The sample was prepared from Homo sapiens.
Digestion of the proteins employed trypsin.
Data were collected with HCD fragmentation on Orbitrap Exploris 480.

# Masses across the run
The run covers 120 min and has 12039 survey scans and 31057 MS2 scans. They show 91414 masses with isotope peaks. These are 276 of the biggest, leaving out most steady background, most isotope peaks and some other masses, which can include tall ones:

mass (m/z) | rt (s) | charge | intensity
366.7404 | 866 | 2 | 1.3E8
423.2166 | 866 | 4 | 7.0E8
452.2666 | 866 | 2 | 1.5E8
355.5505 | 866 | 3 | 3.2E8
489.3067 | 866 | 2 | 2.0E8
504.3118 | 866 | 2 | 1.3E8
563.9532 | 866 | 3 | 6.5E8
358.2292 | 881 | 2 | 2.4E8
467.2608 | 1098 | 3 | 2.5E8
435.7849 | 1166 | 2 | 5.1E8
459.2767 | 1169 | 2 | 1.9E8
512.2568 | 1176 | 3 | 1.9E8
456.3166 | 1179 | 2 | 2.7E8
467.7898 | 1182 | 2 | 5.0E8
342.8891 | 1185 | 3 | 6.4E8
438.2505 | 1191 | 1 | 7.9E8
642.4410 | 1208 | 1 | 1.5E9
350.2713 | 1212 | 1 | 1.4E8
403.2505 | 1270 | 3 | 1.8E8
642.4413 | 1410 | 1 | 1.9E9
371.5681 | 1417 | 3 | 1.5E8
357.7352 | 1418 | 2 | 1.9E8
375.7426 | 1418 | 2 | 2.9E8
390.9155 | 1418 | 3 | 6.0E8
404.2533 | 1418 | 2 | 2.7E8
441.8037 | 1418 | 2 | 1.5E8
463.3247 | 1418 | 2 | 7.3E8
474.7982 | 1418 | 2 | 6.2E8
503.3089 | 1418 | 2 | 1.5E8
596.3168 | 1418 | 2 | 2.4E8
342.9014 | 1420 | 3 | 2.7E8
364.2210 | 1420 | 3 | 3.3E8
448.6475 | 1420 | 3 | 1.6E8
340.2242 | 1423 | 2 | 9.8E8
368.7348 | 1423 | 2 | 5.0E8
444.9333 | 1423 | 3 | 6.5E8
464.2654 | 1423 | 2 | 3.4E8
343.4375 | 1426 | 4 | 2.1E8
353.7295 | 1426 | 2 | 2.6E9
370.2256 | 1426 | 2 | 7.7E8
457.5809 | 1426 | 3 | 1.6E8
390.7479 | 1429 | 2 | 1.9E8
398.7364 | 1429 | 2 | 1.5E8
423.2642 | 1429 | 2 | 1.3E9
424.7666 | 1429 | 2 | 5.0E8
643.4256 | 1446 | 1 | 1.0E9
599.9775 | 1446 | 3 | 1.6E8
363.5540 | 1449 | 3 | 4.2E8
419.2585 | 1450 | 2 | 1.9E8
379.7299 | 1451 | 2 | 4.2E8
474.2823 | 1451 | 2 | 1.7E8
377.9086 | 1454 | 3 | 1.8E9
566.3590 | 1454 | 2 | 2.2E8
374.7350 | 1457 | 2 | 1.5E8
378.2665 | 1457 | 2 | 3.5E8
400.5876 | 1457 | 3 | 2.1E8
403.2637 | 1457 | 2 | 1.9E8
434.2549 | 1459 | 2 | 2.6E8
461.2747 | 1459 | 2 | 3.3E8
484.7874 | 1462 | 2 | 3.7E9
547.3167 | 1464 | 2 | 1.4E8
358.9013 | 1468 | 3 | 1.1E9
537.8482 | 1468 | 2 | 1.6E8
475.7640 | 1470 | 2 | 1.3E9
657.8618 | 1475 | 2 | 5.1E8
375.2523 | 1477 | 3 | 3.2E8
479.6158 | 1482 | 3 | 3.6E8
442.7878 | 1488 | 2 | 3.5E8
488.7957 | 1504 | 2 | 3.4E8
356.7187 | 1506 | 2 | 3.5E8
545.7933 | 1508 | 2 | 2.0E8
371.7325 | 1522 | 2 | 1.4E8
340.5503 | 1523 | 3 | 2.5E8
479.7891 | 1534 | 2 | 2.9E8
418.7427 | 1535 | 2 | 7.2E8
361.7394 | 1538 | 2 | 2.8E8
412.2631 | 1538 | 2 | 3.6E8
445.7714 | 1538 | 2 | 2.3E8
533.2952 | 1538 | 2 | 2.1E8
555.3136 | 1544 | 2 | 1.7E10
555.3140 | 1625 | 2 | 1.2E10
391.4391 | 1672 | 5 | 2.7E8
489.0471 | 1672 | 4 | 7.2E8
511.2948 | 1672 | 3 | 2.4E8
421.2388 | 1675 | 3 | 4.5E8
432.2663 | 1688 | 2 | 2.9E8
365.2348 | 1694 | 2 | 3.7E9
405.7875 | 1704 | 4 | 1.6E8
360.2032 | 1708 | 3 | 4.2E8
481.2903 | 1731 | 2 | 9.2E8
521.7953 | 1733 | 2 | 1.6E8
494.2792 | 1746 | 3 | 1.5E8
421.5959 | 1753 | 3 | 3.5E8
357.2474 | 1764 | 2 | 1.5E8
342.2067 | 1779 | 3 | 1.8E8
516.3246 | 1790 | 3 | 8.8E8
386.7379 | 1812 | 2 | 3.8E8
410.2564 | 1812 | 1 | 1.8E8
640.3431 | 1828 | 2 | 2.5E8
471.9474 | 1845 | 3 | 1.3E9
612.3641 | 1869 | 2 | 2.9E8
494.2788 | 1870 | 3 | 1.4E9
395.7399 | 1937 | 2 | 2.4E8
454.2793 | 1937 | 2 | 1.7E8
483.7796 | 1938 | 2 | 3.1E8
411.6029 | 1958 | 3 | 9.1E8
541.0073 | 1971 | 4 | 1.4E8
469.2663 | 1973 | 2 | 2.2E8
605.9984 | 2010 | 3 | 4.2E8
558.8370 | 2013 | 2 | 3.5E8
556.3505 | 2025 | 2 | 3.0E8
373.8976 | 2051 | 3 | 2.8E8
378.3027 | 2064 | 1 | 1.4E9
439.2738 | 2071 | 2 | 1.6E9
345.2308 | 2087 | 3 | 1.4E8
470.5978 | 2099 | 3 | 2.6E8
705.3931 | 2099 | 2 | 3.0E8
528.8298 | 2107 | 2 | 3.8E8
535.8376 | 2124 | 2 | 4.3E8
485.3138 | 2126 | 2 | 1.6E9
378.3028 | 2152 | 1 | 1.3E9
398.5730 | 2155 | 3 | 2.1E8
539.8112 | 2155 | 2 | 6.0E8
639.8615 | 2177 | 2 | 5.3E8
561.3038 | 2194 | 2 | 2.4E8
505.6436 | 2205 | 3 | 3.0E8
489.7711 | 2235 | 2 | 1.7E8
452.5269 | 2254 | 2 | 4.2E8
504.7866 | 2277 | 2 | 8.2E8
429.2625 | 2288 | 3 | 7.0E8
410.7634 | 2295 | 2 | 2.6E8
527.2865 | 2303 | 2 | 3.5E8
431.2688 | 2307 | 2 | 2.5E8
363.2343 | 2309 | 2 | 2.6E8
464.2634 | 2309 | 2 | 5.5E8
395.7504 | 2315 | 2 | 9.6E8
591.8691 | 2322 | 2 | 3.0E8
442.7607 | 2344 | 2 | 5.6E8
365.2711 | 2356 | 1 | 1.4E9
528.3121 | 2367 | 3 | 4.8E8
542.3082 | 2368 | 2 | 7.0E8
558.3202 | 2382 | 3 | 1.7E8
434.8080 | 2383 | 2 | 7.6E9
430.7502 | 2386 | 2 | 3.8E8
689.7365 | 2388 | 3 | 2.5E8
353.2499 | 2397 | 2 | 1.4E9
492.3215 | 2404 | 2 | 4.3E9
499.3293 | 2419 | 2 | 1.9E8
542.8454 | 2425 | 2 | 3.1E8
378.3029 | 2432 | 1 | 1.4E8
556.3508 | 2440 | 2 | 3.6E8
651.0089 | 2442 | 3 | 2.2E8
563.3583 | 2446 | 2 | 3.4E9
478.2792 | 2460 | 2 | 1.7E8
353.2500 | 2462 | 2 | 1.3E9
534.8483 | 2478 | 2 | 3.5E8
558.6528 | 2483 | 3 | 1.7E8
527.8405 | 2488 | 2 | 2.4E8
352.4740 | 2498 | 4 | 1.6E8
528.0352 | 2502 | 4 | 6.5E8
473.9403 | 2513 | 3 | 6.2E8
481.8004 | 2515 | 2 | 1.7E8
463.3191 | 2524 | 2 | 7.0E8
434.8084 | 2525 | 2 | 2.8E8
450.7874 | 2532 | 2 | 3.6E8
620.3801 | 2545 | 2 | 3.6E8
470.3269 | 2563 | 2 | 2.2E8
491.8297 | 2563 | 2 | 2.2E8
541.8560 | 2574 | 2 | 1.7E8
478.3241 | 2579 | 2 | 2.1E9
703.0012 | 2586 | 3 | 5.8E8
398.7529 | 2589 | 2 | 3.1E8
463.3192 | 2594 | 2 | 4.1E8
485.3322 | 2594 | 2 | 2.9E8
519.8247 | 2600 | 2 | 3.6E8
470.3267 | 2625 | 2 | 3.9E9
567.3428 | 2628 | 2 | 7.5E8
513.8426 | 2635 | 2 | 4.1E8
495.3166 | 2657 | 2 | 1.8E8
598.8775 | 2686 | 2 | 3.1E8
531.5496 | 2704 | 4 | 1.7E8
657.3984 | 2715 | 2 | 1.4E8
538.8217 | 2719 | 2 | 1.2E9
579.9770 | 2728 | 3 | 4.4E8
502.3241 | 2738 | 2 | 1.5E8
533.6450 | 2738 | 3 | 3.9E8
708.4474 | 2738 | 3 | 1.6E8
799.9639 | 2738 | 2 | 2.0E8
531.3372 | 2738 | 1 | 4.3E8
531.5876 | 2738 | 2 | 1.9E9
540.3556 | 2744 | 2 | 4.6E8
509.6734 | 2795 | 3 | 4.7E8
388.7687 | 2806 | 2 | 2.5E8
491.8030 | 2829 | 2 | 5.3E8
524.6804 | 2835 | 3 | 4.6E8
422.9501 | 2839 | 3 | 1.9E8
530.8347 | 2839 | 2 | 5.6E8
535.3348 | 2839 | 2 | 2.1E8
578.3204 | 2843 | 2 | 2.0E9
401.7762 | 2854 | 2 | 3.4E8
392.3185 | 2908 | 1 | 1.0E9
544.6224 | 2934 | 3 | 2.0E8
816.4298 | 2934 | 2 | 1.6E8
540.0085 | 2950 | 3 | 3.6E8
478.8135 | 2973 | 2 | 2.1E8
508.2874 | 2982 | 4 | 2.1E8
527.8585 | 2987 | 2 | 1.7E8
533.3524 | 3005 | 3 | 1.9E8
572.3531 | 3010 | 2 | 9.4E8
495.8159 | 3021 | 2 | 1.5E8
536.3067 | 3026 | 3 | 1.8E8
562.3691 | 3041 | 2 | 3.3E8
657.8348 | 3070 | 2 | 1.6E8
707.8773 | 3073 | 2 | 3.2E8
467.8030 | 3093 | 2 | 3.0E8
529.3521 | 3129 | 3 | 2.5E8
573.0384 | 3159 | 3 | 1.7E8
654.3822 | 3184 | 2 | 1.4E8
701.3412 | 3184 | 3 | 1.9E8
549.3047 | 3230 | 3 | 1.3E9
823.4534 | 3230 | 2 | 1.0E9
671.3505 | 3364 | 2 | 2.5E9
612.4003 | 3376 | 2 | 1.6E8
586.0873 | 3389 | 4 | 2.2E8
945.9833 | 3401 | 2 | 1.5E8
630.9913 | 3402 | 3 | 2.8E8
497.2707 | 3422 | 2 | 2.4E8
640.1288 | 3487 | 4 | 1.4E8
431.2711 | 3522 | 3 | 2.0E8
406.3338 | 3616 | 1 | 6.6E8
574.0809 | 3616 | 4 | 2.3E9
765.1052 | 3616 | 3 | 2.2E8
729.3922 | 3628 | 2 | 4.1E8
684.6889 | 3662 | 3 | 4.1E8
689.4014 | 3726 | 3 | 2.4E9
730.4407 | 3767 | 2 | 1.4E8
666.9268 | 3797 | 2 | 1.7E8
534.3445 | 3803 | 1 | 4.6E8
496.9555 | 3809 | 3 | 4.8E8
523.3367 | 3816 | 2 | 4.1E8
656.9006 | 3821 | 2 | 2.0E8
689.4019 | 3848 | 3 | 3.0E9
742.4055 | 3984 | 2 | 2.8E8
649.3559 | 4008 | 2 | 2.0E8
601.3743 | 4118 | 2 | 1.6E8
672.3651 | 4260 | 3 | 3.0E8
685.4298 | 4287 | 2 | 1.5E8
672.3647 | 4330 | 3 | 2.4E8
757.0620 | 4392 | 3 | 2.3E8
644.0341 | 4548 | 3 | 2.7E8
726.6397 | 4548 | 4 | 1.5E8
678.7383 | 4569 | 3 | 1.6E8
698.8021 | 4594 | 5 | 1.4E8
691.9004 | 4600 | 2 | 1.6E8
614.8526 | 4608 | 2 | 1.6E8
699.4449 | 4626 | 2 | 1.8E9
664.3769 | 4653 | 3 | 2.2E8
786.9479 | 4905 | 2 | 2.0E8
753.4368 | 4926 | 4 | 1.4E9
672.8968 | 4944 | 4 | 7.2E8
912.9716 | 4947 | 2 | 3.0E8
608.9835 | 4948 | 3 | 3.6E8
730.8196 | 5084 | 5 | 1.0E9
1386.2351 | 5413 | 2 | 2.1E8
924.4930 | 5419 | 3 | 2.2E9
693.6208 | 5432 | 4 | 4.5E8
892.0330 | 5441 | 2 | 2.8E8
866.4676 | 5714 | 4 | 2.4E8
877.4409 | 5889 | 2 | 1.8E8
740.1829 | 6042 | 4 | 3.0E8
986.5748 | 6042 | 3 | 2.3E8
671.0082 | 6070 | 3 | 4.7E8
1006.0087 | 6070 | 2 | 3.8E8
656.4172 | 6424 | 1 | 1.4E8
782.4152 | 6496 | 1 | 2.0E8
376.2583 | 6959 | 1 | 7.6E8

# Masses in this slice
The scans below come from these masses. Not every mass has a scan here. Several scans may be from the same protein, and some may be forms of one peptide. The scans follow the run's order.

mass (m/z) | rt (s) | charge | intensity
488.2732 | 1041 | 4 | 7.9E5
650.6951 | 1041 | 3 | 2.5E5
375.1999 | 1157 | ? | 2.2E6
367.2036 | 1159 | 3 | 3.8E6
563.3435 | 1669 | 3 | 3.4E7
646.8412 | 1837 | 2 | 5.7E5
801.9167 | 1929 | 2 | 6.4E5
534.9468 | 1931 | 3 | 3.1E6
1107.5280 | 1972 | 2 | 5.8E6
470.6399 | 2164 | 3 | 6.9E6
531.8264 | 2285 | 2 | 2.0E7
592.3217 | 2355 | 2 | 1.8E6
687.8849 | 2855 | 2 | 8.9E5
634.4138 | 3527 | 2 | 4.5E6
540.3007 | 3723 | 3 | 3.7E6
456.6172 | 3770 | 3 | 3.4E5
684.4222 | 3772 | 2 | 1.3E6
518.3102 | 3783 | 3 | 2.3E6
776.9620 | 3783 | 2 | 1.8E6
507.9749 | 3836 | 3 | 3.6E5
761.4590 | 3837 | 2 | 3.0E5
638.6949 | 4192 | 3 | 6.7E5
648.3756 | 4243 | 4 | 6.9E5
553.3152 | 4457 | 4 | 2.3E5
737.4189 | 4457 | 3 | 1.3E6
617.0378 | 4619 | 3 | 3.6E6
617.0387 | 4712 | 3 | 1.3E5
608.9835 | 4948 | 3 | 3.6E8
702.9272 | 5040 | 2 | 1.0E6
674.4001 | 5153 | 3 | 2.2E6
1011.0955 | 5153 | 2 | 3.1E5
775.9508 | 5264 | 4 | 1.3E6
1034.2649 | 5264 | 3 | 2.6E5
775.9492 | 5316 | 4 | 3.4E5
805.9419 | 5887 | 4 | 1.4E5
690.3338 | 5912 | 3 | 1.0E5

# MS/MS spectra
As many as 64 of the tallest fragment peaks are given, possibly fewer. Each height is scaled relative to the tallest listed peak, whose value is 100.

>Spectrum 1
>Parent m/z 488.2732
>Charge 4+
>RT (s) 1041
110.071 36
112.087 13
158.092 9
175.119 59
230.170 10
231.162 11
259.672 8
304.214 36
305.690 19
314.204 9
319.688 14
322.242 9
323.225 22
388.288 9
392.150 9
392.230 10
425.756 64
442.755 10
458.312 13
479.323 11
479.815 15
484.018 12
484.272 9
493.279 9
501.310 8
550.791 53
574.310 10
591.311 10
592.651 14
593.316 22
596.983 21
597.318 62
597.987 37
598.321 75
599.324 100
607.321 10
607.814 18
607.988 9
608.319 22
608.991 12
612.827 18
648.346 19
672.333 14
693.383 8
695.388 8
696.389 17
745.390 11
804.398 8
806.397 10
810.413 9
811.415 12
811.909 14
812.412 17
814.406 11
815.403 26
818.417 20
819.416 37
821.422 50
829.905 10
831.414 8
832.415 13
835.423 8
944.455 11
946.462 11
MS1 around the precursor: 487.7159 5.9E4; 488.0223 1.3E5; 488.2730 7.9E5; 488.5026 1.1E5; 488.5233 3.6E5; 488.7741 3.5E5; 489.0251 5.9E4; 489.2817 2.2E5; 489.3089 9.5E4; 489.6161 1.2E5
Proposed peptide: (+304.21)-RGHAGTTDNEK(+304.21)R
Match confidence: confident
Annotation: 425.756 = y4 2+ | 175.119 = y1 | 550.791 = b8 2+ | 110.071 = H immonium | 304.214 = y2 2+ | 608.319 = b9 2+ isotope | 648.346 = y9 2+ | 612.827 = y8 2+ | 607.814 = b9 2+ | 672.333 = b10 2+ | 319.688 = b3-NH3 2+ | 112.087 = R-NH3 immonium | 484.018 = precursor-NH3 4+ | 745.390 = y11 2+ | 231.162 = b1 2+ | 442.755 = b6 2+ | 392.230 = b5 2+ | 158.092 = y1-NH3 | 484.272 = b7-H2O 2+ | 493.279 = b7 2+ | 501.310 = b2-NH3 | 259.672 = b2 2+

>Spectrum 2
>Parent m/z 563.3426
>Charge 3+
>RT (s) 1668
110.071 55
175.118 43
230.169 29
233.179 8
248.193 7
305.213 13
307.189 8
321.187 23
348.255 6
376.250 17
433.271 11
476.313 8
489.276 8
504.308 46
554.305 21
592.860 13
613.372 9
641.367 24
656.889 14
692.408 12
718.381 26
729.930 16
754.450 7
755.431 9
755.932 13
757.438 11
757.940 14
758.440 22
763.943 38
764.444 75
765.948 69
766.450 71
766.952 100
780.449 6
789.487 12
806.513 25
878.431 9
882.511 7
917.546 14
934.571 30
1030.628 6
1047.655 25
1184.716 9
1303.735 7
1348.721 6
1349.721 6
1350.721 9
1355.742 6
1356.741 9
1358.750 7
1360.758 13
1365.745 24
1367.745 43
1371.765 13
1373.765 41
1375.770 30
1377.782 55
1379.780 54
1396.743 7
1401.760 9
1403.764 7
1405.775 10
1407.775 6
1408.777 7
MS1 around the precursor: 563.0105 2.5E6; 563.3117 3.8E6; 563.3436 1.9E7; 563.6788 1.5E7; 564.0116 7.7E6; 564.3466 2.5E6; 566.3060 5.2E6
Proposed peptide: none found

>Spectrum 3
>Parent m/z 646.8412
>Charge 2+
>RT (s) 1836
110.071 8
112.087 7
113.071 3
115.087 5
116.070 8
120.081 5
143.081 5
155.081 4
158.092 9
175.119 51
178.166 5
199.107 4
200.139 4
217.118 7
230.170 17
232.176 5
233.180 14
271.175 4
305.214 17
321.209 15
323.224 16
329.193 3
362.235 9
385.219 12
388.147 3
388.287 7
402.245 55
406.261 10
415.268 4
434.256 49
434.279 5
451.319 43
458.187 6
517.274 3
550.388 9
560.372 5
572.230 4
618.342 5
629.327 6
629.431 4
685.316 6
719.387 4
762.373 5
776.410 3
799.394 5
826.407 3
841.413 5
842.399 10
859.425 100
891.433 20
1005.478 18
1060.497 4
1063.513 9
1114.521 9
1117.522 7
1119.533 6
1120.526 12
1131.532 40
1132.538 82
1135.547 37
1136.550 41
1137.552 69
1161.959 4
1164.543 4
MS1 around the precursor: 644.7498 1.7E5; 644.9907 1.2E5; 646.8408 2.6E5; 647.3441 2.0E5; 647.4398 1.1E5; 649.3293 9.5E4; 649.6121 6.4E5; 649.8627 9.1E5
Proposed peptide: (+304.21)-EPSTGDNIR
Match confidence: confident
Annotation: 859.425 = y8 | 402.245 = y3 | 175.119 = y1 | 434.256 = b1 | 891.433 = b6 | 1005.478 = b7 | 305.214 = cleaved tag | 385.219 = y3-NH3 | 842.399 = y8-NH3 | 406.261 = a1 | 158.092 = y1-NH3 | 112.087 = R-NH3 immonium | 458.187 = PSTGD internal | 841.413 = y8-H2O | 762.373 = y7 | 618.342 = b3 | 719.387 = b4 | 572.230 = PSTGDN internal | 271.175 = y2-NH3 | 517.274 = y4 | 776.410 = b5 | 388.147 = TGDN internal

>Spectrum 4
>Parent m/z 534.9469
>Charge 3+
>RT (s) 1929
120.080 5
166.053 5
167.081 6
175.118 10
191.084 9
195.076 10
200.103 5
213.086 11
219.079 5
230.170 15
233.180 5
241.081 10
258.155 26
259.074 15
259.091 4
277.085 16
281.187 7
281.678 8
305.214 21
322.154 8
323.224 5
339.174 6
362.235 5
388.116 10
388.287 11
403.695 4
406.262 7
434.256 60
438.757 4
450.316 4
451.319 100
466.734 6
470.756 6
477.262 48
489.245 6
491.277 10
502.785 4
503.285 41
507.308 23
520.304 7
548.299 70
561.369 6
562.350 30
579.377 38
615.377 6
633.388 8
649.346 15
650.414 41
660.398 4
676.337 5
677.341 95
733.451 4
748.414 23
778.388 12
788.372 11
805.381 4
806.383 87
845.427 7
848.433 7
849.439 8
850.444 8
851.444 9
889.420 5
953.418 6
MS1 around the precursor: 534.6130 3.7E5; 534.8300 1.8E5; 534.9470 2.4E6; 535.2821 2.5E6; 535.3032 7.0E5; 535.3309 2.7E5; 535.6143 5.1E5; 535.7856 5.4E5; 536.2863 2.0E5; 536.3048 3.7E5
Proposed peptide: (+304.21)-GDAEEM(+15.99)AQK(+304.21)
Match confidence: confident
Annotation: 451.319 = y1 | 677.341 = b4 | 806.383 = b5 | 548.299 = b3 | 477.262 = b2 | 650.414 = y3 | 579.377 = y2 | 562.350 = y2-NH3 | 305.214 = cleaved tag | 277.085 = EM(+15.99) internal | 649.346 = a4 | 259.074 = EM(+15.99)-H2O internal | 778.388 = a5 | 788.372 = b5-H2O | 241.081 = EE-H2O internal | 191.084 = M(+15.99)A-CO internal | 633.388 = y3-NH3 | 281.678 = y2-NH3 2+ | 520.304 = a3 | 953.418 = b6 | 561.369 = y2-H2O | 219.079 = M(+15.99)A internal | 889.420 = b6-CH4SO | 362.235 = b1 | 200.103 = AQ internal | 733.451 = y4-CH4SO | 259.091 = EE internal

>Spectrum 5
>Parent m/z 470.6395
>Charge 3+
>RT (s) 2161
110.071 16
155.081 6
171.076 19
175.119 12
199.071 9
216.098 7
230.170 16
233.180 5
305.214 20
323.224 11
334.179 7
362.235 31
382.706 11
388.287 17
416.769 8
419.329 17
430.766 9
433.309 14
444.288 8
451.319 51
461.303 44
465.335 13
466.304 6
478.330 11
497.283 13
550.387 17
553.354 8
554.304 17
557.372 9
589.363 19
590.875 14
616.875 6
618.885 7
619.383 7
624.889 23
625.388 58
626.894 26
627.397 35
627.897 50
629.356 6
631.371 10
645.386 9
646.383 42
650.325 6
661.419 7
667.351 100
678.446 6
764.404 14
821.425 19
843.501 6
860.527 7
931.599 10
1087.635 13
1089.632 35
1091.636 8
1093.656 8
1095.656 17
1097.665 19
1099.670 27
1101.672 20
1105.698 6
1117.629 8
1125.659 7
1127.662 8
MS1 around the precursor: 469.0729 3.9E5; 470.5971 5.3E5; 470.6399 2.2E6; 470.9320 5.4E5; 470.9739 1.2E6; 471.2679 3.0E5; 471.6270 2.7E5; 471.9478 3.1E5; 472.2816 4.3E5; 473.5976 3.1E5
Proposed peptide: (+304.21)-RIASQVK(+304.21)
Match confidence: likely
Annotation: 451.319 = y1 | 305.214 = cleaved tag | 550.387 = y2 | 433.309 = y1-H2O | 323.224 = b3 2+ | 430.766 = b5 2+ | 557.372 = b2-NH3 | 860.527 = b5 | 661.419 = y3-NH3 | 843.501 = b5-NH3 | 678.446 = y3

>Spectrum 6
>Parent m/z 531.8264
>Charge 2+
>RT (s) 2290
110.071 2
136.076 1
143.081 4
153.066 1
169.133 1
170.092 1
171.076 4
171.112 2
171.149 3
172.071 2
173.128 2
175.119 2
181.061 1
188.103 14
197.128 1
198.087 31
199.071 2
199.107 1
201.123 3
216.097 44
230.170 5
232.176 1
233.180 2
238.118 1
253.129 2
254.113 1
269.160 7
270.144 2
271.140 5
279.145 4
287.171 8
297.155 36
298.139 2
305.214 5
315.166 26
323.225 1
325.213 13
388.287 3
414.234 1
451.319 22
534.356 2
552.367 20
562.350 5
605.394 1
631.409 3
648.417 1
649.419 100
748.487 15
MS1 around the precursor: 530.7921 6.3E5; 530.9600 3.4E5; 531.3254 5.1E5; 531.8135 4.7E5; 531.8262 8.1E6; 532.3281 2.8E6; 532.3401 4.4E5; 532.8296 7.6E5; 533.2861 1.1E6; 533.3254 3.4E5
Proposed peptide: NTVVPTK(+304.21)
Match confidence: confident
Annotation: 649.419 = y3 | 216.097 = b2 | 297.155 = b3-H2O | 198.087 = b2-H2O | 315.166 = b3 | 451.319 = y1 | 552.367 = y2 | 748.487 = y4 | 188.103 = a2 | 287.171 = a3 | 305.214 = cleaved tag | 631.409 = y3-H2O | 201.123 = TV internal | 171.112 = PT-CO internal | 298.139 = b3-NH3 | 534.356 = y2-H2O | 173.128 = TV-CO internal | 199.071 = b2-NH3 | 199.107 = PT internal | 414.234 = b4 | 169.133 = VP-CO internal | 197.128 = VP internal

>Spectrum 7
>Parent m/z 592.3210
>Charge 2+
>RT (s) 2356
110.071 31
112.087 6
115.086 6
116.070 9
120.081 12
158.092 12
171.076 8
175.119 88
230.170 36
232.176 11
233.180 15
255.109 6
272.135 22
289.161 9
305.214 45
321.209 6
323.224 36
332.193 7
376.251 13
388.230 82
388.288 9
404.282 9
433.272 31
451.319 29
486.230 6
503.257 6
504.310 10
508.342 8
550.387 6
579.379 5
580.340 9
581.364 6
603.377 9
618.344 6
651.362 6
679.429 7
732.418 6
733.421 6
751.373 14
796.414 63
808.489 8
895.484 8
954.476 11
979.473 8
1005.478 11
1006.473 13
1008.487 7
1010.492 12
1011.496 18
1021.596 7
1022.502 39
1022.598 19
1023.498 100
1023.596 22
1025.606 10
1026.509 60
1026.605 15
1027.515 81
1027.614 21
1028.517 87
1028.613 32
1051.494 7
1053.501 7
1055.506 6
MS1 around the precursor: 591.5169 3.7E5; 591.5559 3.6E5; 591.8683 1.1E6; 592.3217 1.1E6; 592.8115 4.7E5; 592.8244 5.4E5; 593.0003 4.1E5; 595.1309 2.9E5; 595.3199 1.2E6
Proposed peptide: (+304.21)-QFTDVNR
Match confidence: confident
Annotation: 175.119 = y1 | 388.230 = y3 | 796.414 = b4 | 305.214 = cleaved tag | 433.272 = b1 | 272.135 = y2-NH3 | 751.373 = y6 | 158.092 = y1-NH3 | 120.081 = F immonium | 580.340 = b2 | 289.161 = y2 | 895.484 = b5 | 503.257 = y4 | 486.230 = y4-NH3 | 112.087 = R-NH3 immonium

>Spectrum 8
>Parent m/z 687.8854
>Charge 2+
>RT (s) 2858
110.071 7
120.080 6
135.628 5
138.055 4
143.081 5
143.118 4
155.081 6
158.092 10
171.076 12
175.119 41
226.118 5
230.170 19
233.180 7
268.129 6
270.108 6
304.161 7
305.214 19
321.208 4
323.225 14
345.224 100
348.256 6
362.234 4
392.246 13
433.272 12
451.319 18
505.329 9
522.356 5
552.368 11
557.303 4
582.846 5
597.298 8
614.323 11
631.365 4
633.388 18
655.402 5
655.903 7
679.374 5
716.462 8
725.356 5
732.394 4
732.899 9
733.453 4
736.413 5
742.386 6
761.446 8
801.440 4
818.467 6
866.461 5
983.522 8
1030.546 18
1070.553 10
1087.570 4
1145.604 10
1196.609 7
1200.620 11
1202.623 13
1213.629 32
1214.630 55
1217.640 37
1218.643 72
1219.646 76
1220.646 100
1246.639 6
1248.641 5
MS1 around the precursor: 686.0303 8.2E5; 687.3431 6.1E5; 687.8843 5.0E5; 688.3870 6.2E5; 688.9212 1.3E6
Proposed peptide: (+304.21)-SLQQGPDGLR
Match confidence: confident
Annotation: 345.224 = y3 | 175.119 = y1 | 305.214 = cleaved tag | 633.388 = b3 | 1030.546 = b7 | 392.246 = b1 | 614.323 = y6 | 158.092 = y1-NH3 | 505.329 = b2 | 597.298 = y6-NH3 | 761.446 = b4 | 983.522 = y9 | 818.467 = b5 | 270.108 = GPD internal | 742.386 = y7 | 679.374 = precursor-NH3 2+ | 725.356 = y7-NH3 | 733.453 = a4 | 1087.570 = b8 | 557.303 = y5 | 801.440 = b5-NH3

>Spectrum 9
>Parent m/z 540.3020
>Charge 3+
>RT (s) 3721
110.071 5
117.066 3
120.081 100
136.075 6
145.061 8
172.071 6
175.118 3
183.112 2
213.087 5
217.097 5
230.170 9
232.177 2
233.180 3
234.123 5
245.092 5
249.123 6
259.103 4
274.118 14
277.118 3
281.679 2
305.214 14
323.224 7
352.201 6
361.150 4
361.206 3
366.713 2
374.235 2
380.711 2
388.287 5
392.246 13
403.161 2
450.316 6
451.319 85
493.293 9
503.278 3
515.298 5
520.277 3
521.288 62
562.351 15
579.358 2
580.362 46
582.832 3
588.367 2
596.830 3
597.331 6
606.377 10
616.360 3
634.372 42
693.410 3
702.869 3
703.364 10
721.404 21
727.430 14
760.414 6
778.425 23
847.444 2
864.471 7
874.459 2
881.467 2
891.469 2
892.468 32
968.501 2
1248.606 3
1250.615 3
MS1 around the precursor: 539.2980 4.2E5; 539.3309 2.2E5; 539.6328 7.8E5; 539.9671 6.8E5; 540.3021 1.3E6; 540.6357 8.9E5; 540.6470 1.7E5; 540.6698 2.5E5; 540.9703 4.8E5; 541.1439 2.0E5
Proposed peptide: (+304.21)-SELSGNFEK(+304.21)
Match confidence: confident
Annotation: 120.081 = F immonium | 451.319 = y1 | 521.288 = b2 | 580.362 = y2 | 634.372 = b3 | 892.468 = b6 | 778.425 = b5 | 721.404 = b4 | 562.351 = y2-H2O | 305.214 = cleaved tag | 727.430 = y3 | 392.246 = b1 | 606.377 = a3 | 493.293 = a2 | 145.061 = SG internal | 864.471 = a6 | 249.123 = FE-CO internal | 760.414 = b5-H2O | 172.071 = GN internal | 259.103 = SGN internal | 117.066 = SG-CO internal | 503.278 = b2-H2O | 693.410 = a4 | 277.118 = FE internal | 616.360 = b3-H2O | 281.679 = y2-H2O 2+ | 881.467 = y5-NH3 | 874.459 = b6-H2O | 968.501 = y6-NH3

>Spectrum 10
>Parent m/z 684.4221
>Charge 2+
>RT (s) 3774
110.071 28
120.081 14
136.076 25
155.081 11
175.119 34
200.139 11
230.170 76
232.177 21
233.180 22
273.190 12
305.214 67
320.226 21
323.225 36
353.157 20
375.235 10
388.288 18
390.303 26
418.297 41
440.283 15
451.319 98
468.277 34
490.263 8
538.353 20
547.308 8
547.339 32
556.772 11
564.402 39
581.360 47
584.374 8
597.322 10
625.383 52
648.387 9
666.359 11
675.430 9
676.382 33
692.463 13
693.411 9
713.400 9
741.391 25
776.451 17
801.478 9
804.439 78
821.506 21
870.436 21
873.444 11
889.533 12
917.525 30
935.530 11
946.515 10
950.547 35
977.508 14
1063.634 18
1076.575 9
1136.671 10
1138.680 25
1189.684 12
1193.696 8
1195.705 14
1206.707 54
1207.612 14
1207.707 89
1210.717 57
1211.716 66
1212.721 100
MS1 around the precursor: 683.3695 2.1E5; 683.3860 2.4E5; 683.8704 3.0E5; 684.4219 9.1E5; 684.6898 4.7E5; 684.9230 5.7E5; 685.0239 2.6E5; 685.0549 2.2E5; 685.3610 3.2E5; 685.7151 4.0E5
Proposed peptide: (+304.21)-LEEAGIK(+304.21)
Match confidence: probable
Annotation: 451.319 = y1 | 804.439 = b5 | 305.214 = cleaved tag | 418.297 = b1 | 564.402 = y2 | 950.547 = y6 | 676.382 = b3 | 547.339 = b2 | 917.525 = b6 | 390.303 = a1 | 821.506 = y5 | 776.451 = a5 | 692.463 = y4 | 889.533 = a6 | 648.387 = a3

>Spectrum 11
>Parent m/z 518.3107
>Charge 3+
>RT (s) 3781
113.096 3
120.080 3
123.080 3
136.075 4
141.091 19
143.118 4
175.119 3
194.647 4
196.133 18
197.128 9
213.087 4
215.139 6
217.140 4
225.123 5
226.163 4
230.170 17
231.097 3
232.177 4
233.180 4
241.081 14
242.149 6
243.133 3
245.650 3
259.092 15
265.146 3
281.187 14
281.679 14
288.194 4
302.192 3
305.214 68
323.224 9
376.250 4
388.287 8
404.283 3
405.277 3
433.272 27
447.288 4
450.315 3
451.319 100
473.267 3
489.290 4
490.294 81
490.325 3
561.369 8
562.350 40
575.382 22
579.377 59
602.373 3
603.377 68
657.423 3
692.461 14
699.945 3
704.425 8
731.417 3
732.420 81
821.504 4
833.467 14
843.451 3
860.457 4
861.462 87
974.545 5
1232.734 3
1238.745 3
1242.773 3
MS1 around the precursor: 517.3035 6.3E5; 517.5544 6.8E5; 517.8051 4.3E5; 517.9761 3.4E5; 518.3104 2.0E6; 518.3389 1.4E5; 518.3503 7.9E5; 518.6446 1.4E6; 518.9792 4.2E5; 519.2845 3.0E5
Proposed peptide: (+304.21)-QGLEELQK(+304.21)
Match confidence: confident
Annotation: 451.319 = y1 | 861.462 = b5 | 490.294 = b2 | 732.420 = b4 | 305.214 = cleaved tag | 603.377 = b3 | 579.377 = y2 | 562.350 = y2-NH3 | 433.272 = b1 | 575.382 = a3 | 259.092 = EE internal | 281.679 = y2-NH3 2+ | 833.467 = a5 | 241.081 = EE-H2O internal | 692.461 = y3 | 704.425 = a4 | 561.369 = y2-H2O | 215.139 = LE-CO internal | 242.149 = LQ internal | 974.545 = b6 | 225.123 = LE-H2O internal | 226.163 = y1 2+ | 821.504 = y4 | 843.451 = b5-H2O | 405.277 = a1 | 231.097 = EE-CO internal | 473.267 = b2-NH3 | 243.133 = LE internal

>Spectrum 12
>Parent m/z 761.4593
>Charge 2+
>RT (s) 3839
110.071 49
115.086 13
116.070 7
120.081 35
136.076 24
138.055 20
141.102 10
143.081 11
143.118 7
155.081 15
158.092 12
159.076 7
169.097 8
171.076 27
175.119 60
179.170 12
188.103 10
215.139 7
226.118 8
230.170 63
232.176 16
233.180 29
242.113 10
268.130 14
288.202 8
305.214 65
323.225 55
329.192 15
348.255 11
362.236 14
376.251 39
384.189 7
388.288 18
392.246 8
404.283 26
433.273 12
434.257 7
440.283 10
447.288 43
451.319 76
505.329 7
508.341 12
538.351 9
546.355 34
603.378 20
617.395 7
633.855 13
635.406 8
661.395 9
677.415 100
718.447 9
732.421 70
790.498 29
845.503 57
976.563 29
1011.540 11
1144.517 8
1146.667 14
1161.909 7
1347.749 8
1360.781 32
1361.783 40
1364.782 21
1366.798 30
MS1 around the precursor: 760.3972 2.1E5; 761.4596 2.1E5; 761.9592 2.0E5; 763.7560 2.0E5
Proposed peptide: (+304.21)-AAVGELPEK(+304.21)
Match confidence: confident
Annotation: 677.415 = y3 | 451.319 = y1 | 732.421 = b5 | 305.214 = cleaved tag | 845.503 = b6 | 447.288 = b2 | 376.251 = b1 | 546.355 = b3 | 976.563 = y6 | 790.498 = y4 | 603.378 = b4 | 1146.667 = y8 | 348.255 = a1

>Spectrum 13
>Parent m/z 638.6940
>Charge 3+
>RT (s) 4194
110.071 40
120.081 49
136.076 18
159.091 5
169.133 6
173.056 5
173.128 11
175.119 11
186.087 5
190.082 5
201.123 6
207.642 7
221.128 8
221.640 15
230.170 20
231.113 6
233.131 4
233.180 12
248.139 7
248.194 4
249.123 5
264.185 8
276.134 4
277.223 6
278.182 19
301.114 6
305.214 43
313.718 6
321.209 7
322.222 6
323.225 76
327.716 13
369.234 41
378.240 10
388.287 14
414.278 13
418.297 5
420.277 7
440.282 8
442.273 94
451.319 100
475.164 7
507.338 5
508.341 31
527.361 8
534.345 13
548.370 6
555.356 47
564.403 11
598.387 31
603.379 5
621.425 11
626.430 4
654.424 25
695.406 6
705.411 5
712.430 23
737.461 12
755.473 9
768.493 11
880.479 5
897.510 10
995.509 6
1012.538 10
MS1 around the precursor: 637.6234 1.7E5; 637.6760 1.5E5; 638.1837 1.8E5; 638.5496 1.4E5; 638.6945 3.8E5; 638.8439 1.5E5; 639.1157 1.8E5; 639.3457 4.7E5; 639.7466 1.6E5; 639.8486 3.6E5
Proposed peptide: (+304.21)-HIVTFDGQNFK(+304.21)
Match confidence: confident
Annotation: 451.319 = y1 | 442.273 = b1 | 120.081 = F immonium | 555.356 = b2 | 305.214 = cleaved tag | 369.234 = b4-H2O 2+ | 110.071 = H immonium | 598.387 = y2 | 654.424 = b3 | 712.430 = y3 | 278.182 = b2 2+ | 221.640 = b1 2+ | 327.716 = b3 2+ | 414.278 = a1 | 737.461 = b4-H2O | 173.128 = VT-CO internal | 1012.538 = y6 | 378.240 = b4 2+ | 897.510 = y5 | 755.473 = b4 | 221.128 = TF-CO internal | 527.361 = a2 | 231.113 = TF-H2O internal | 301.114 = DGQ internal | 201.123 = VT internal | 695.406 = y3-NH3 | 995.509 = y6-NH3 | 880.479 = y5-NH3 | 173.056 = DG internal | 186.087 = GQ internal | 249.123 = TF internal | 626.430 = a3

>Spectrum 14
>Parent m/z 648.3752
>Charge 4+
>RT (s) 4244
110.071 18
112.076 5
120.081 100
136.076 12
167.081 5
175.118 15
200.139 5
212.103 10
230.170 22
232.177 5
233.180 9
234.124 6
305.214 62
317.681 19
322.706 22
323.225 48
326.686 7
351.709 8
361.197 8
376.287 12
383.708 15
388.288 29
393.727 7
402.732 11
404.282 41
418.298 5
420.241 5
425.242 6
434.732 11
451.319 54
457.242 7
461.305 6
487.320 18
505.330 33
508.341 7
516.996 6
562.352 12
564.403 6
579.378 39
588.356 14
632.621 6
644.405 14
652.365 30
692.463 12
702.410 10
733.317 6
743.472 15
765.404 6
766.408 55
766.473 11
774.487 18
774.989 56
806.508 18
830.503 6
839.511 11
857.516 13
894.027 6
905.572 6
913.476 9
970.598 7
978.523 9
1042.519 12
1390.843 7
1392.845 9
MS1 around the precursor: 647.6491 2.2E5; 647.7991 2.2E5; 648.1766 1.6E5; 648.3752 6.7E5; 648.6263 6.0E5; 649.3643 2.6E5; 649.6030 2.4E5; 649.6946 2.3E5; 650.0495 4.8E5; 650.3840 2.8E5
Proposed peptide: (+304.21)-VTM(+15.99)NFEPNK(+304.21)VNIQK(+304.21)
Match confidence: confident
Annotation: 120.081 = F immonium | 305.214 = cleaved tag | 774.989 = y8 2+ | 766.408 = b4 | 451.319 = y1 | 404.282 = b1 | 579.378 = y2 | 505.330 = b2 | 652.365 = b3 | 487.320 = b2-H2O | 806.508 = y4 | 743.472 = PNK(+304.21)V internal | 644.405 = PNK(+304.21) internal | 857.516 = PNK(+304.21)VN internal | 562.352 = y2-NH3 | 692.463 = y3 | 376.287 = a1 | 1042.519 = b6 | 839.511 = y9 2+ | 766.473 = y8-NH3 2+ | 212.103 = PN internal | 702.410 = b4-CH4SO | 913.476 = b5 | 978.523 = b6-CH4SO | 970.598 = PNK(+304.21)VNI internal | 516.996 = y8 3+ | 830.503 = y9-H2O 2+ | 905.572 = y5

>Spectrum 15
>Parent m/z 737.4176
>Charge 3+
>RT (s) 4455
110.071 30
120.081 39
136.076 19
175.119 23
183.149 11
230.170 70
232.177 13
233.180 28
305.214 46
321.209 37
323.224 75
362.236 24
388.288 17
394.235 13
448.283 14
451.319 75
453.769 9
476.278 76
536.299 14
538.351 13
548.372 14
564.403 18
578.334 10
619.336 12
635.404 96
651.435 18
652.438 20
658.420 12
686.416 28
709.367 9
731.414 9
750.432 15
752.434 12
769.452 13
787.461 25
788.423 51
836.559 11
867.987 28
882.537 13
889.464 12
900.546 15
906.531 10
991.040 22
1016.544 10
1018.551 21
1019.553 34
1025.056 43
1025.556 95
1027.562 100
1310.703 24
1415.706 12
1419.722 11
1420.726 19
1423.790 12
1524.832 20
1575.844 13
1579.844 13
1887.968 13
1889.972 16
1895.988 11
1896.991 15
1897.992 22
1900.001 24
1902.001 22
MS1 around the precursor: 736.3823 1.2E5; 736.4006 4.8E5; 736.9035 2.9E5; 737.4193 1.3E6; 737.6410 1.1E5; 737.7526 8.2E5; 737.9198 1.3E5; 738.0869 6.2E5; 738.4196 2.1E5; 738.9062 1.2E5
Proposed peptide: (+304.21)-GNPITIFQERDPSK(+304.21)
Match confidence: confident
Annotation: 635.404 = y3 | 476.278 = b2 | 451.319 = y1 | 788.423 = b11 2+ | 305.214 = cleaved tag | 120.081 = F immonium | 867.987 = y12 2+ | 686.416 = b4 | 787.461 = b5 | 1310.703 = y8 | 362.236 = b1 | 1018.551 = y6-NH3 | 1524.832 = y10 | 750.432 = y4 | 900.546 = b6 | 448.283 = a2 | 882.537 = b6-H2O | 1575.844 = b11 | 538.351 = y2 | 769.452 = b5-H2O | 1423.790 = y9 | 658.420 = a4 | 906.531 = y5 | 731.414 = precursor-H2O 3+ | 453.769 = y5 2+

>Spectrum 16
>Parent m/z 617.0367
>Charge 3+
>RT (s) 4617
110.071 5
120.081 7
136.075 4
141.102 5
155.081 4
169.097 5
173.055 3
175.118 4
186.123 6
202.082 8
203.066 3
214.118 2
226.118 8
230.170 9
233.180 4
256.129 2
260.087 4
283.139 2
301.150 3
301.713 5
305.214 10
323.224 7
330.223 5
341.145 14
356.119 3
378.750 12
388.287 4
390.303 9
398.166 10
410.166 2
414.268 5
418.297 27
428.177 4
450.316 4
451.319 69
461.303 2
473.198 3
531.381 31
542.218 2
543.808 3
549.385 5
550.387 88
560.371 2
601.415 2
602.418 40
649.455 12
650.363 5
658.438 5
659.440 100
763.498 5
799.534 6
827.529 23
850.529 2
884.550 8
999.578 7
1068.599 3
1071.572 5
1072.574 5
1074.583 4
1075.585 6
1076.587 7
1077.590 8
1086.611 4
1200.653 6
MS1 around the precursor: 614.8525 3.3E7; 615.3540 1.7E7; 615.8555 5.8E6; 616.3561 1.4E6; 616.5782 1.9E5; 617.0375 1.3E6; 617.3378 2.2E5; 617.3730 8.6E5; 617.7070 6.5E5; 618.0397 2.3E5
Proposed peptide: (+304.21)-ILAGPAGDSNVVK(+304.21)
Match confidence: confident
Annotation: 659.440 = b4 | 550.387 = y2 | 451.319 = y1 | 602.418 = b3 | 531.381 = b2 | 418.297 = b1 | 827.529 = b6 | 341.145 = PAGD internal | 649.455 = y3 | 305.214 = cleaved tag | 390.303 = a1 | 884.550 = b7 | 226.118 = AGP internal | 202.082 = SN internal | 1077.590 = y8-NH3 isotope | 1076.587 = y8-NH3 | 999.578 = b8 | 799.534 = a6 | 1200.653 = b10 | 186.123 = NV-CO internal | 763.498 = y4 | 169.097 = PA internal | 141.102 = PA-CO internal | 155.081 = GP internal | 260.087 = GDS internal | 428.177 = PAGDS internal | 1086.611 = b9 | 301.150 = SNV internal | 203.066 = DS internal | 173.055 = GD internal | 1068.599 = b9-H2O | 283.139 = GPAG internal | 850.529 = y5 | 214.118 = NV internal | 542.218 = PAGDSN internal

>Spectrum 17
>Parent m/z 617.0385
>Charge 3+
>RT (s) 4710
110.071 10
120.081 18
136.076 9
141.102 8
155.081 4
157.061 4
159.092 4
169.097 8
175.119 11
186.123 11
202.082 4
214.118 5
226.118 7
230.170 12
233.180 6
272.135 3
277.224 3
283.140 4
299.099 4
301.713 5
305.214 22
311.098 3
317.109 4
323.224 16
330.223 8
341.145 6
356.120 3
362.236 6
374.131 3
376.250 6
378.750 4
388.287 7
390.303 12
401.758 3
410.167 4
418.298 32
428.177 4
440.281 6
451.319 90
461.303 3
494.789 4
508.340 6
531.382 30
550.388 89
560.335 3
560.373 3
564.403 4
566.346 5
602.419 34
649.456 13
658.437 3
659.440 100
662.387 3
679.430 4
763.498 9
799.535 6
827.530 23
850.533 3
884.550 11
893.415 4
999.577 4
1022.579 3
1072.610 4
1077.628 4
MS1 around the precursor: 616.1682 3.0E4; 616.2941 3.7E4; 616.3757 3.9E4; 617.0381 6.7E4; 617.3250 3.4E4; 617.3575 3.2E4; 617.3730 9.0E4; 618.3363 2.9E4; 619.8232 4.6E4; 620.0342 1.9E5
The same precursor as scan 16, but 2 min later. The peaks in common include that scan's b6, b7, b8, y1, y2, y3, y4 and y5.
Proposed peptide: (+304.21)-ILAGPAGDSNVVK(+304.21)
Match confidence: confident
Annotation: 659.440 = b4 | 451.319 = y1 | 550.388 = y2 | 602.419 = b3 | 418.298 = b1 | 531.382 = b2 | 827.530 = b6 | 305.214 = cleaved tag | 649.456 = y3 | 390.303 = a1 | 186.123 = NV-CO internal | 884.550 = b7 | 763.498 = y4 | 169.097 = PA internal | 141.102 = PA-CO internal | 226.118 = AGP internal | 799.535 = a6 | 341.145 = PAGD internal | 214.118 = NV internal | 299.099 = DSN-H2O internal | 428.177 = PAGDS internal | 283.140 = GPAG internal | 155.081 = GP internal | 317.109 = DSN internal | 999.577 = b8 | 202.082 = SN internal | 850.533 = y5 | 374.131 = GDSN internal | 1022.579 = y7

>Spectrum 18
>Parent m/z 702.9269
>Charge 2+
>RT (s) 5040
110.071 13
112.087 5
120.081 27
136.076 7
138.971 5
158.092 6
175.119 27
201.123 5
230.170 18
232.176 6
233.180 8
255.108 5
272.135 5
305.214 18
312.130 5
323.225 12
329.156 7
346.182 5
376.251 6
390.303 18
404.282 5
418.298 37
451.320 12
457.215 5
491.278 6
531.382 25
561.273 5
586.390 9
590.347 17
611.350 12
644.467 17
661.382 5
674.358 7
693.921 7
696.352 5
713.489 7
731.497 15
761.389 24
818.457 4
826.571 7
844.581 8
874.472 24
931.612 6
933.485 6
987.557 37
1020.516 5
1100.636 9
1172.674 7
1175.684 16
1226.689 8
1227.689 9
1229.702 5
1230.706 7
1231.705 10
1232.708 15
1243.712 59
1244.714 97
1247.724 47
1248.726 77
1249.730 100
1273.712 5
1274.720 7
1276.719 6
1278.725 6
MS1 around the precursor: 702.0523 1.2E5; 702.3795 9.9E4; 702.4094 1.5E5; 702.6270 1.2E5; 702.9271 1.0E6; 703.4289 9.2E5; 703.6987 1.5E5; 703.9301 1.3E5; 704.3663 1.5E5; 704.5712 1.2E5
Proposed peptide: (+304.21)-LLISLSQGNR
Match confidence: confident
Annotation: 418.298 = b1 | 987.557 = y9 | 175.119 = y1 | 531.382 = b2 | 761.389 = y7 | 874.472 = y8 | 305.214 = cleaved tag | 390.303 = a1 | 644.467 = b3 | 731.497 = b4 | 844.581 = b5 | 693.921 = precursor-H2O 2+ | 713.489 = b4-H2O | 826.571 = b5-H2O | 674.358 = y6 | 329.156 = y3-NH3 | 158.092 = y1-NH3 | 931.612 = b6 | 272.135 = y2-NH3 | 346.182 = y3 | 561.273 = y5 | 457.215 = y4-NH3 | 112.087 = R-NH3 immonium

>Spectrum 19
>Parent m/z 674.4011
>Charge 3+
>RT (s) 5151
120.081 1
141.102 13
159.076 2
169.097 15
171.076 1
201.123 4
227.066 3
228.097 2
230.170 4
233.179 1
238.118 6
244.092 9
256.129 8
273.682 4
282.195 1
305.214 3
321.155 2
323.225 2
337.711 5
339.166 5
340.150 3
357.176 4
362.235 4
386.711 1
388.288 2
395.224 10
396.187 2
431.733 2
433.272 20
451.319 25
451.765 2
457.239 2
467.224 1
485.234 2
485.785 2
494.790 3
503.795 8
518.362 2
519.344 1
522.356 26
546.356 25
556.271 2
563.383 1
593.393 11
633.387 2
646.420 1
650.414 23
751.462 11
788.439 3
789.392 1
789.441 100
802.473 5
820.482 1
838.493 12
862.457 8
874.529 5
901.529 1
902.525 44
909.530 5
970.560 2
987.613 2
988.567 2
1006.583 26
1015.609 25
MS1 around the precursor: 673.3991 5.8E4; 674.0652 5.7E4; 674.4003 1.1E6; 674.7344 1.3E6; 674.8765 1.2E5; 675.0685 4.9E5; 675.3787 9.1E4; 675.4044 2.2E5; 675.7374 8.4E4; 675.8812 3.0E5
Proposed peptide: (+304.21)-GALQN(+0.98)IIPASTGAAK(+304.21)
Match confidence: probable
Annotation: 789.441 = b5 | 902.525 = b6 | 1006.583 = y8 | 522.356 = y2 | 451.319 = y1 | 1015.609 = b7 | 546.356 = b3 | 650.414 = y4 | 433.272 = b2 | 169.097 = PA internal | 141.102 = PA-CO internal | 838.493 = y6 | 751.462 = y5 | 593.393 = y3 | 244.092 = QN(+0.98) internal | 256.129 = PAS internal | 503.795 = y8 2+ | 238.118 = PAS-H2O internal | 909.530 = y7 | 874.529 = a6 | 357.176 = LQN(+0.98) internal | 362.235 = b1 | 305.214 = cleaved tag | 494.790 = y8-H2O 2+ | 987.613 = a7 | 485.234 = PASTGA internal | 988.567 = y8-H2O | 159.076 = AS internal | 518.362 = a3 | 633.387 = y4-NH3 | 820.482 = y6-H2O

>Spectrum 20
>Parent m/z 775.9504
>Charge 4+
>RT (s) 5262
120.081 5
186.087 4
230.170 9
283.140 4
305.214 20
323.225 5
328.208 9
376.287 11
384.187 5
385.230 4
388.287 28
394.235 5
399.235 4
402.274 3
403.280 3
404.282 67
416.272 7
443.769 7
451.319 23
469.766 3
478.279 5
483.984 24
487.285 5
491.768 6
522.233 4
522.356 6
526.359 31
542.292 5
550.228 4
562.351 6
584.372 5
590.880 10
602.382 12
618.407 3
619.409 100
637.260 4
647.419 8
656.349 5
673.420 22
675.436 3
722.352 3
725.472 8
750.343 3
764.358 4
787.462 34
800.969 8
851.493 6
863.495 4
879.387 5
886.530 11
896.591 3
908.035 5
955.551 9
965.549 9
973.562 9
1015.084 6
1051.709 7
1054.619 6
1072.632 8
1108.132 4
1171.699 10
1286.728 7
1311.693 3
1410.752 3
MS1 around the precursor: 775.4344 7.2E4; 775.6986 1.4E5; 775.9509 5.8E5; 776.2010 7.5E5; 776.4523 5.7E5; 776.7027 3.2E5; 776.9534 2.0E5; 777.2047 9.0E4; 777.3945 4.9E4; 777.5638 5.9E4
Proposed peptide: (+304.21)-VPTANVSVVDLTC(+47.98)RLEK(+304.21)PAK(+304.21)
Match confidence: probable
Annotation: 619.409 = y3 | 404.282 = b1 | 787.462 = b5 | 526.359 = y4 2+ | 483.984 = y7 3+ | 451.319 = y1 | 673.420 = b4 | 305.214 = cleaved tag | 602.382 = b3 | 376.287 = a1 | 886.530 = b6 | 590.880 = y5 2+ | 1171.699 = b9 | 973.562 = b7 | 965.549 = y11 2+ | 955.551 = b7-H2O | 800.969 = y8 2+ | 1072.632 = b8 | 647.419 = y6 2+ | 725.472 = y7 2+ | 1286.728 = b10 | 1051.709 = y4 | 522.356 = y2 | 562.351 = EK(+304.21) internal | 1054.619 = b8-H2O | 851.493 = y9 2+ | 1015.084 = y12 2+ | 584.372 = b3-H2O | 384.187 = PTAN internal | 908.035 = y10 2+ | 1108.132 = y14 2+ | 550.228 = C(+47.98)RLE internal | 186.087 = AN internal | 522.233 = LTC(+47.98)R internal | 399.235 = RLE internal | 675.436 = LEK(+304.21) internal

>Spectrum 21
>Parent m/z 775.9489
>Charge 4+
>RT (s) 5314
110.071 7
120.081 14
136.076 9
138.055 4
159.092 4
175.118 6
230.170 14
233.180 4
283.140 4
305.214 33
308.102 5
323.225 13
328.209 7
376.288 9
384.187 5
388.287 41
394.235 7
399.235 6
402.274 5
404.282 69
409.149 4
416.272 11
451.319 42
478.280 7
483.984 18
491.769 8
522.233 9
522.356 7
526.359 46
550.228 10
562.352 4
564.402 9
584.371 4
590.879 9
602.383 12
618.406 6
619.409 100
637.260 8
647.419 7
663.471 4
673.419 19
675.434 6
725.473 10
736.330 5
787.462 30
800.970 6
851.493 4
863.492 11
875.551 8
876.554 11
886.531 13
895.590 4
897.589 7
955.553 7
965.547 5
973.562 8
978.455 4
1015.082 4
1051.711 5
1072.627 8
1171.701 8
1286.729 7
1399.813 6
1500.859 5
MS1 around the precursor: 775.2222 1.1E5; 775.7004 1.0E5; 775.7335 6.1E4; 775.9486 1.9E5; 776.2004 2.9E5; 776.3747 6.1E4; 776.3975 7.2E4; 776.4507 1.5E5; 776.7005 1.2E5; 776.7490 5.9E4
Same precursor as scan 20. Shared peaks include that scan's y5 2+, y6 2+, y7 2+, y7 3+, y8 2+, y9 2+, y11 2+ and y12 2+.
Proposed peptide: (+304.21)-VPTANVSVVDLTC(+47.98)RLEK(+304.21)PAK(+304.21)
Match confidence: probable
Annotation: 619.409 = y3 | 404.282 = b1 | 526.359 = y4 2+ | 451.319 = y1 | 305.214 = cleaved tag | 787.462 = b5 | 673.419 = b4 | 483.984 = y7 3+ | 886.531 = b6 | 602.383 = b3 | 725.473 = y7 2+ | 550.228 = C(+47.98)RLE internal | 376.288 = a1 | 590.879 = y5 2+ | 522.233 = LTC(+47.98)R internal | 973.562 = b7 | 1072.627 = b8 | 1171.701 = b9 | 955.553 = b7-H2O | 522.356 = y2 | 1286.729 = b10 | 647.419 = y6 2+ | 800.970 = y8 2+ | 399.235 = RLE internal | 675.434 = LEK(+304.21) internal | 1399.813 = b11 | 308.102 = C(+47.98)R internal | 1500.859 = b12 | 384.187 = PTAN internal | 1051.711 = y4 | 965.547 = y11 2+ | 584.371 = b3-H2O | 409.149 = TC(+47.98)R internal | 851.493 = y9 2+ | 562.352 = EK(+304.21) internal | 1015.082 = y12 2+

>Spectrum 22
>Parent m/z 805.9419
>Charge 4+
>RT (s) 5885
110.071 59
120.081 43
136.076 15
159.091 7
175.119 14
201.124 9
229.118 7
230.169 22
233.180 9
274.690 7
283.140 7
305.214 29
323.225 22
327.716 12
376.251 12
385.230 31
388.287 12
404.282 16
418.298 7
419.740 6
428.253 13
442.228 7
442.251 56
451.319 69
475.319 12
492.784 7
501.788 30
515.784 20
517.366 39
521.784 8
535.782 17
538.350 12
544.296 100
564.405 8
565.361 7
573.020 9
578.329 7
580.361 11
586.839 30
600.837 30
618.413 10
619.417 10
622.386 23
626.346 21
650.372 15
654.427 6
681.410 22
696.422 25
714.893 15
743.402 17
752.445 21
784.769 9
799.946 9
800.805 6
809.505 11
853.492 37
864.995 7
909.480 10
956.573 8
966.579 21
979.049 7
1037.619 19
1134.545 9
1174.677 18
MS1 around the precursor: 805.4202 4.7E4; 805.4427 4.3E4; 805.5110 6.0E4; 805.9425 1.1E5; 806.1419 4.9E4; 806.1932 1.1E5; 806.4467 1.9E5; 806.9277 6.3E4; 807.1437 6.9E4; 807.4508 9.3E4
Proposed peptide: (+304.21)-VIHDNFGIVEGLM(+15.99)TTVHAITATQ(+0.98)K(+304.21)
Match confidence: confident
Annotation: 544.296 = b7 2+ | 451.319 = y1 | 110.071 = H immonium | 442.251 = b5 2+ | 120.081 = F immonium | 517.366 = b2 | 853.492 = y5 | 385.230 = b4 2+ | 600.837 = b8 2+ | 305.214 = cleaved tag | 681.410 = y3 | 966.579 = y6 | 752.445 = y4 | 515.784 = b6 2+ | 1037.619 = y7 | 1174.677 = y8 | 535.782 = b7-NH3 2+ | 743.402 = b11 2+ | 404.282 = b1 | 714.893 = b10 2+ | 650.372 = b9 2+ | 327.716 = b3 2+ | 580.361 = y2 | 799.946 = b12 2+ | 201.124 = TV internal | 229.118 = VE internal | 654.427 = b3

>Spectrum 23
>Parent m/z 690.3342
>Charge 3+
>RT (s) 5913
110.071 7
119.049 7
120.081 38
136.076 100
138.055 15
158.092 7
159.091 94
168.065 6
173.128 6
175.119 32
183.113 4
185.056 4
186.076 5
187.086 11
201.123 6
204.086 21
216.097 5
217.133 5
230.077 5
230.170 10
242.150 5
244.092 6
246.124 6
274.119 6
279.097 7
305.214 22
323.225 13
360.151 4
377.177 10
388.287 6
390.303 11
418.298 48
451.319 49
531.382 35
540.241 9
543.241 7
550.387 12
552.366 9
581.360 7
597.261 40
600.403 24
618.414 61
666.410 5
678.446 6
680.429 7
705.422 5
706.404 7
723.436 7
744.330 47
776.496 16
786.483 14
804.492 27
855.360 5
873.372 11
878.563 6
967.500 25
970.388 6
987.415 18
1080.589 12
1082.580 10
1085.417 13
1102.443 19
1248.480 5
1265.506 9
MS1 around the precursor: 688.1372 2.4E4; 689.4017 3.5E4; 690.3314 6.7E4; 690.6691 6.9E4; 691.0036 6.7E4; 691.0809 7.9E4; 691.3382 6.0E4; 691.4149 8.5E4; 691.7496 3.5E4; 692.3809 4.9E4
Proposed peptide: (+304.21)-LISWYDNEFGYSN(+0.98)R
Match confidence: probable
Annotation: 136.076 = Y immonium | 159.091 = W immonium | 618.414 = b3 | 418.298 = b1 | 744.330 = y6 | 597.261 = y5 | 120.081 = F immonium | 531.382 = b2 | 175.119 = y1 | 804.492 = b4 | 600.403 = b3-H2O | 305.214 = cleaved tag | 1102.443 = y9 | 987.415 = y8 | 776.496 = a4 | 786.483 = b4-H2O | 1085.417 = y9-NH3 | 390.303 = a1 | 873.372 = y7 | 1082.580 = b6 | 377.177 = y3 | 1265.506 = y10 | 540.241 = y4 | 279.097 = YD internal | 158.092 = y1-NH3 | 173.128 = IS-CO internal | 201.123 = IS internal | 244.092 = NE internal | 274.119 = SW internal | 246.124 = SW-CO internal | 970.388 = y8-NH3 | 1248.480 = y10-NH3 | 230.077 = DN internal | 216.097 = NE-CO internal | 855.360 = y7-H2O | 183.113 = IS-H2O internal | 360.151 = y3-NH3

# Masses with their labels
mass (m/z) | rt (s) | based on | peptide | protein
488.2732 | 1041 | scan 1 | (+304.21)-RGHAGTTDNEK(+304.21)R | MYLK
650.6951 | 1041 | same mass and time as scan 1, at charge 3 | (+304.21)-RGHAGTTDNEK(+304.21)R | MYLK
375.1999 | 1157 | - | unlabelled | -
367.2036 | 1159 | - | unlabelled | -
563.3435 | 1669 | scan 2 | unlabelled | -
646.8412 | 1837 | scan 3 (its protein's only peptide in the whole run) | (+304.21)-EPSTGDNIR | SMIM7 (rests on one peptide)
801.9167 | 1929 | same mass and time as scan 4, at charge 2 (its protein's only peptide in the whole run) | (+304.21)-GDAEEM(+15.99)AQK(+304.21) | EPB41L2 (rests on one peptide)
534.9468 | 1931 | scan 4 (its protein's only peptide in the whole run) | (+304.21)-GDAEEM(+15.99)AQK(+304.21) | EPB41L2 (rests on one peptide)
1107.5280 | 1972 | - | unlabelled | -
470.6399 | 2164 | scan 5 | (+304.21)-RIASQVK(+304.21) (uncertain) | VWF (or a close relative), if the peptide is right
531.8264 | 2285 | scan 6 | NTVVPTK(+304.21) | HSPA5
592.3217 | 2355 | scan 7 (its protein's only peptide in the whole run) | (+304.21)-QFTDVNR | YOD1 (rests on one peptide)
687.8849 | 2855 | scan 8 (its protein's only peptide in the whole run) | (+304.21)-SLQQGPDGLR | TRIOBP (rests on one peptide)
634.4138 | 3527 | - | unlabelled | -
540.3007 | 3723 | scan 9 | (+304.21)-SELSGNFEK(+304.21) | ANXA11 (or a close relative)
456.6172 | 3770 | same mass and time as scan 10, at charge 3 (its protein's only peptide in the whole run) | (+304.21)-LEEAGIK(+304.21) | TENT5C (rests on one peptide)
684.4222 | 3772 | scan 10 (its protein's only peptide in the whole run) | (+304.21)-LEEAGIK(+304.21) | TENT5C (rests on one peptide)
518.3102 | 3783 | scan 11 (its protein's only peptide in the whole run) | (+304.21)-QGLEELQK(+304.21) | ANTXR1 (rests on one peptide)
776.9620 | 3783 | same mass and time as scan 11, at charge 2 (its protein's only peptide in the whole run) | (+304.21)-QGLEELQK(+304.21) | ANTXR1 (rests on one peptide)
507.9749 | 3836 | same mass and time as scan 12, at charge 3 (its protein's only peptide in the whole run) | (+304.21)-AAVGELPEK(+304.21) | CLEC4M (or a close relative) (rests on one peptide)
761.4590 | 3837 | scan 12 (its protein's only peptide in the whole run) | (+304.21)-AAVGELPEK(+304.21) | CLEC4M (or a close relative) (rests on one peptide)
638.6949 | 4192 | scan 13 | (+304.21)-HIVTFDGQNFK(+304.21) | VWF
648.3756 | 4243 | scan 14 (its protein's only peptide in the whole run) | (+304.21)-VTM(+15.99)NFEPNK(+304.21)VNIQK(+304.21) | ITGA1 (rests on one peptide)
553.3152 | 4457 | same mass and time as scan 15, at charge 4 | (+304.21)-GNPITIFQERDPSK(+304.21) | GAPDH
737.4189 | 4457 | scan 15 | (+304.21)-GNPITIFQERDPSK(+304.21) | GAPDH
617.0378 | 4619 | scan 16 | (+304.21)-ILAGPAGDSNVVK(+304.21) | VWF
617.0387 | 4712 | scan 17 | (+304.21)-ILAGPAGDSNVVK(+304.21) | VWF
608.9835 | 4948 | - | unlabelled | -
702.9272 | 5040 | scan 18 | (+304.21)-LLISLSQGNR | ANXA11
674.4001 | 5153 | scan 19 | (+304.21)-GALQN(+0.98)IIPASTGAAK(+304.21) | GAPDH
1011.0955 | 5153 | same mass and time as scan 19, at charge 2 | (+304.21)-GALQN(+0.98)IIPASTGAAK(+304.21) | GAPDH
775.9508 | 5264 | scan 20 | (+304.21)-VPTANVSVVDLTC(+47.98)RLEK(+304.21)PAK(+304.21) | GAPDH
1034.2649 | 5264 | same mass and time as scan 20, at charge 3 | (+304.21)-VPTANVSVVDLTC(+47.98)RLEK(+304.21)PAK(+304.21) | GAPDH
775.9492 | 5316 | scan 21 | (+304.21)-VPTANVSVVDLTC(+47.98)RLEK(+304.21)PAK(+304.21) | GAPDH
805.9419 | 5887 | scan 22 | (+304.21)-VIHDNFGIVEGLM(+15.99)TTVHAITATQ(+0.98)K(+304.21) | GAPDH
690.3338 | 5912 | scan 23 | (+304.21)-LISWYDNEFGYSN(+0.98)R | GAPDH

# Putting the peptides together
- Scans 9 and 18: 2 peptides of Annexin A11 (ANXA11, P50995). These scans cover residues 256-264 and 337-346 of its 505 residues. 1 of the peptides could also come from a close relative.
- Scans 13, 16 and 17: 2 peptides of von Willebrand factor (VWF, P04275). These scans cover residues 1838-1850 and 1957-1967 of its 2813 residues. Scan 5 may belong here too.
- Scans 15, 19, 20, 21, 22 and 23: 5 peptides of Glyceraldehyde-3-phosphate dehydrogenase (GAPDH, P04406). These scans cover residues 71-84, 163-186, 201-215, 235-254 and 310-323 of its 335 residues.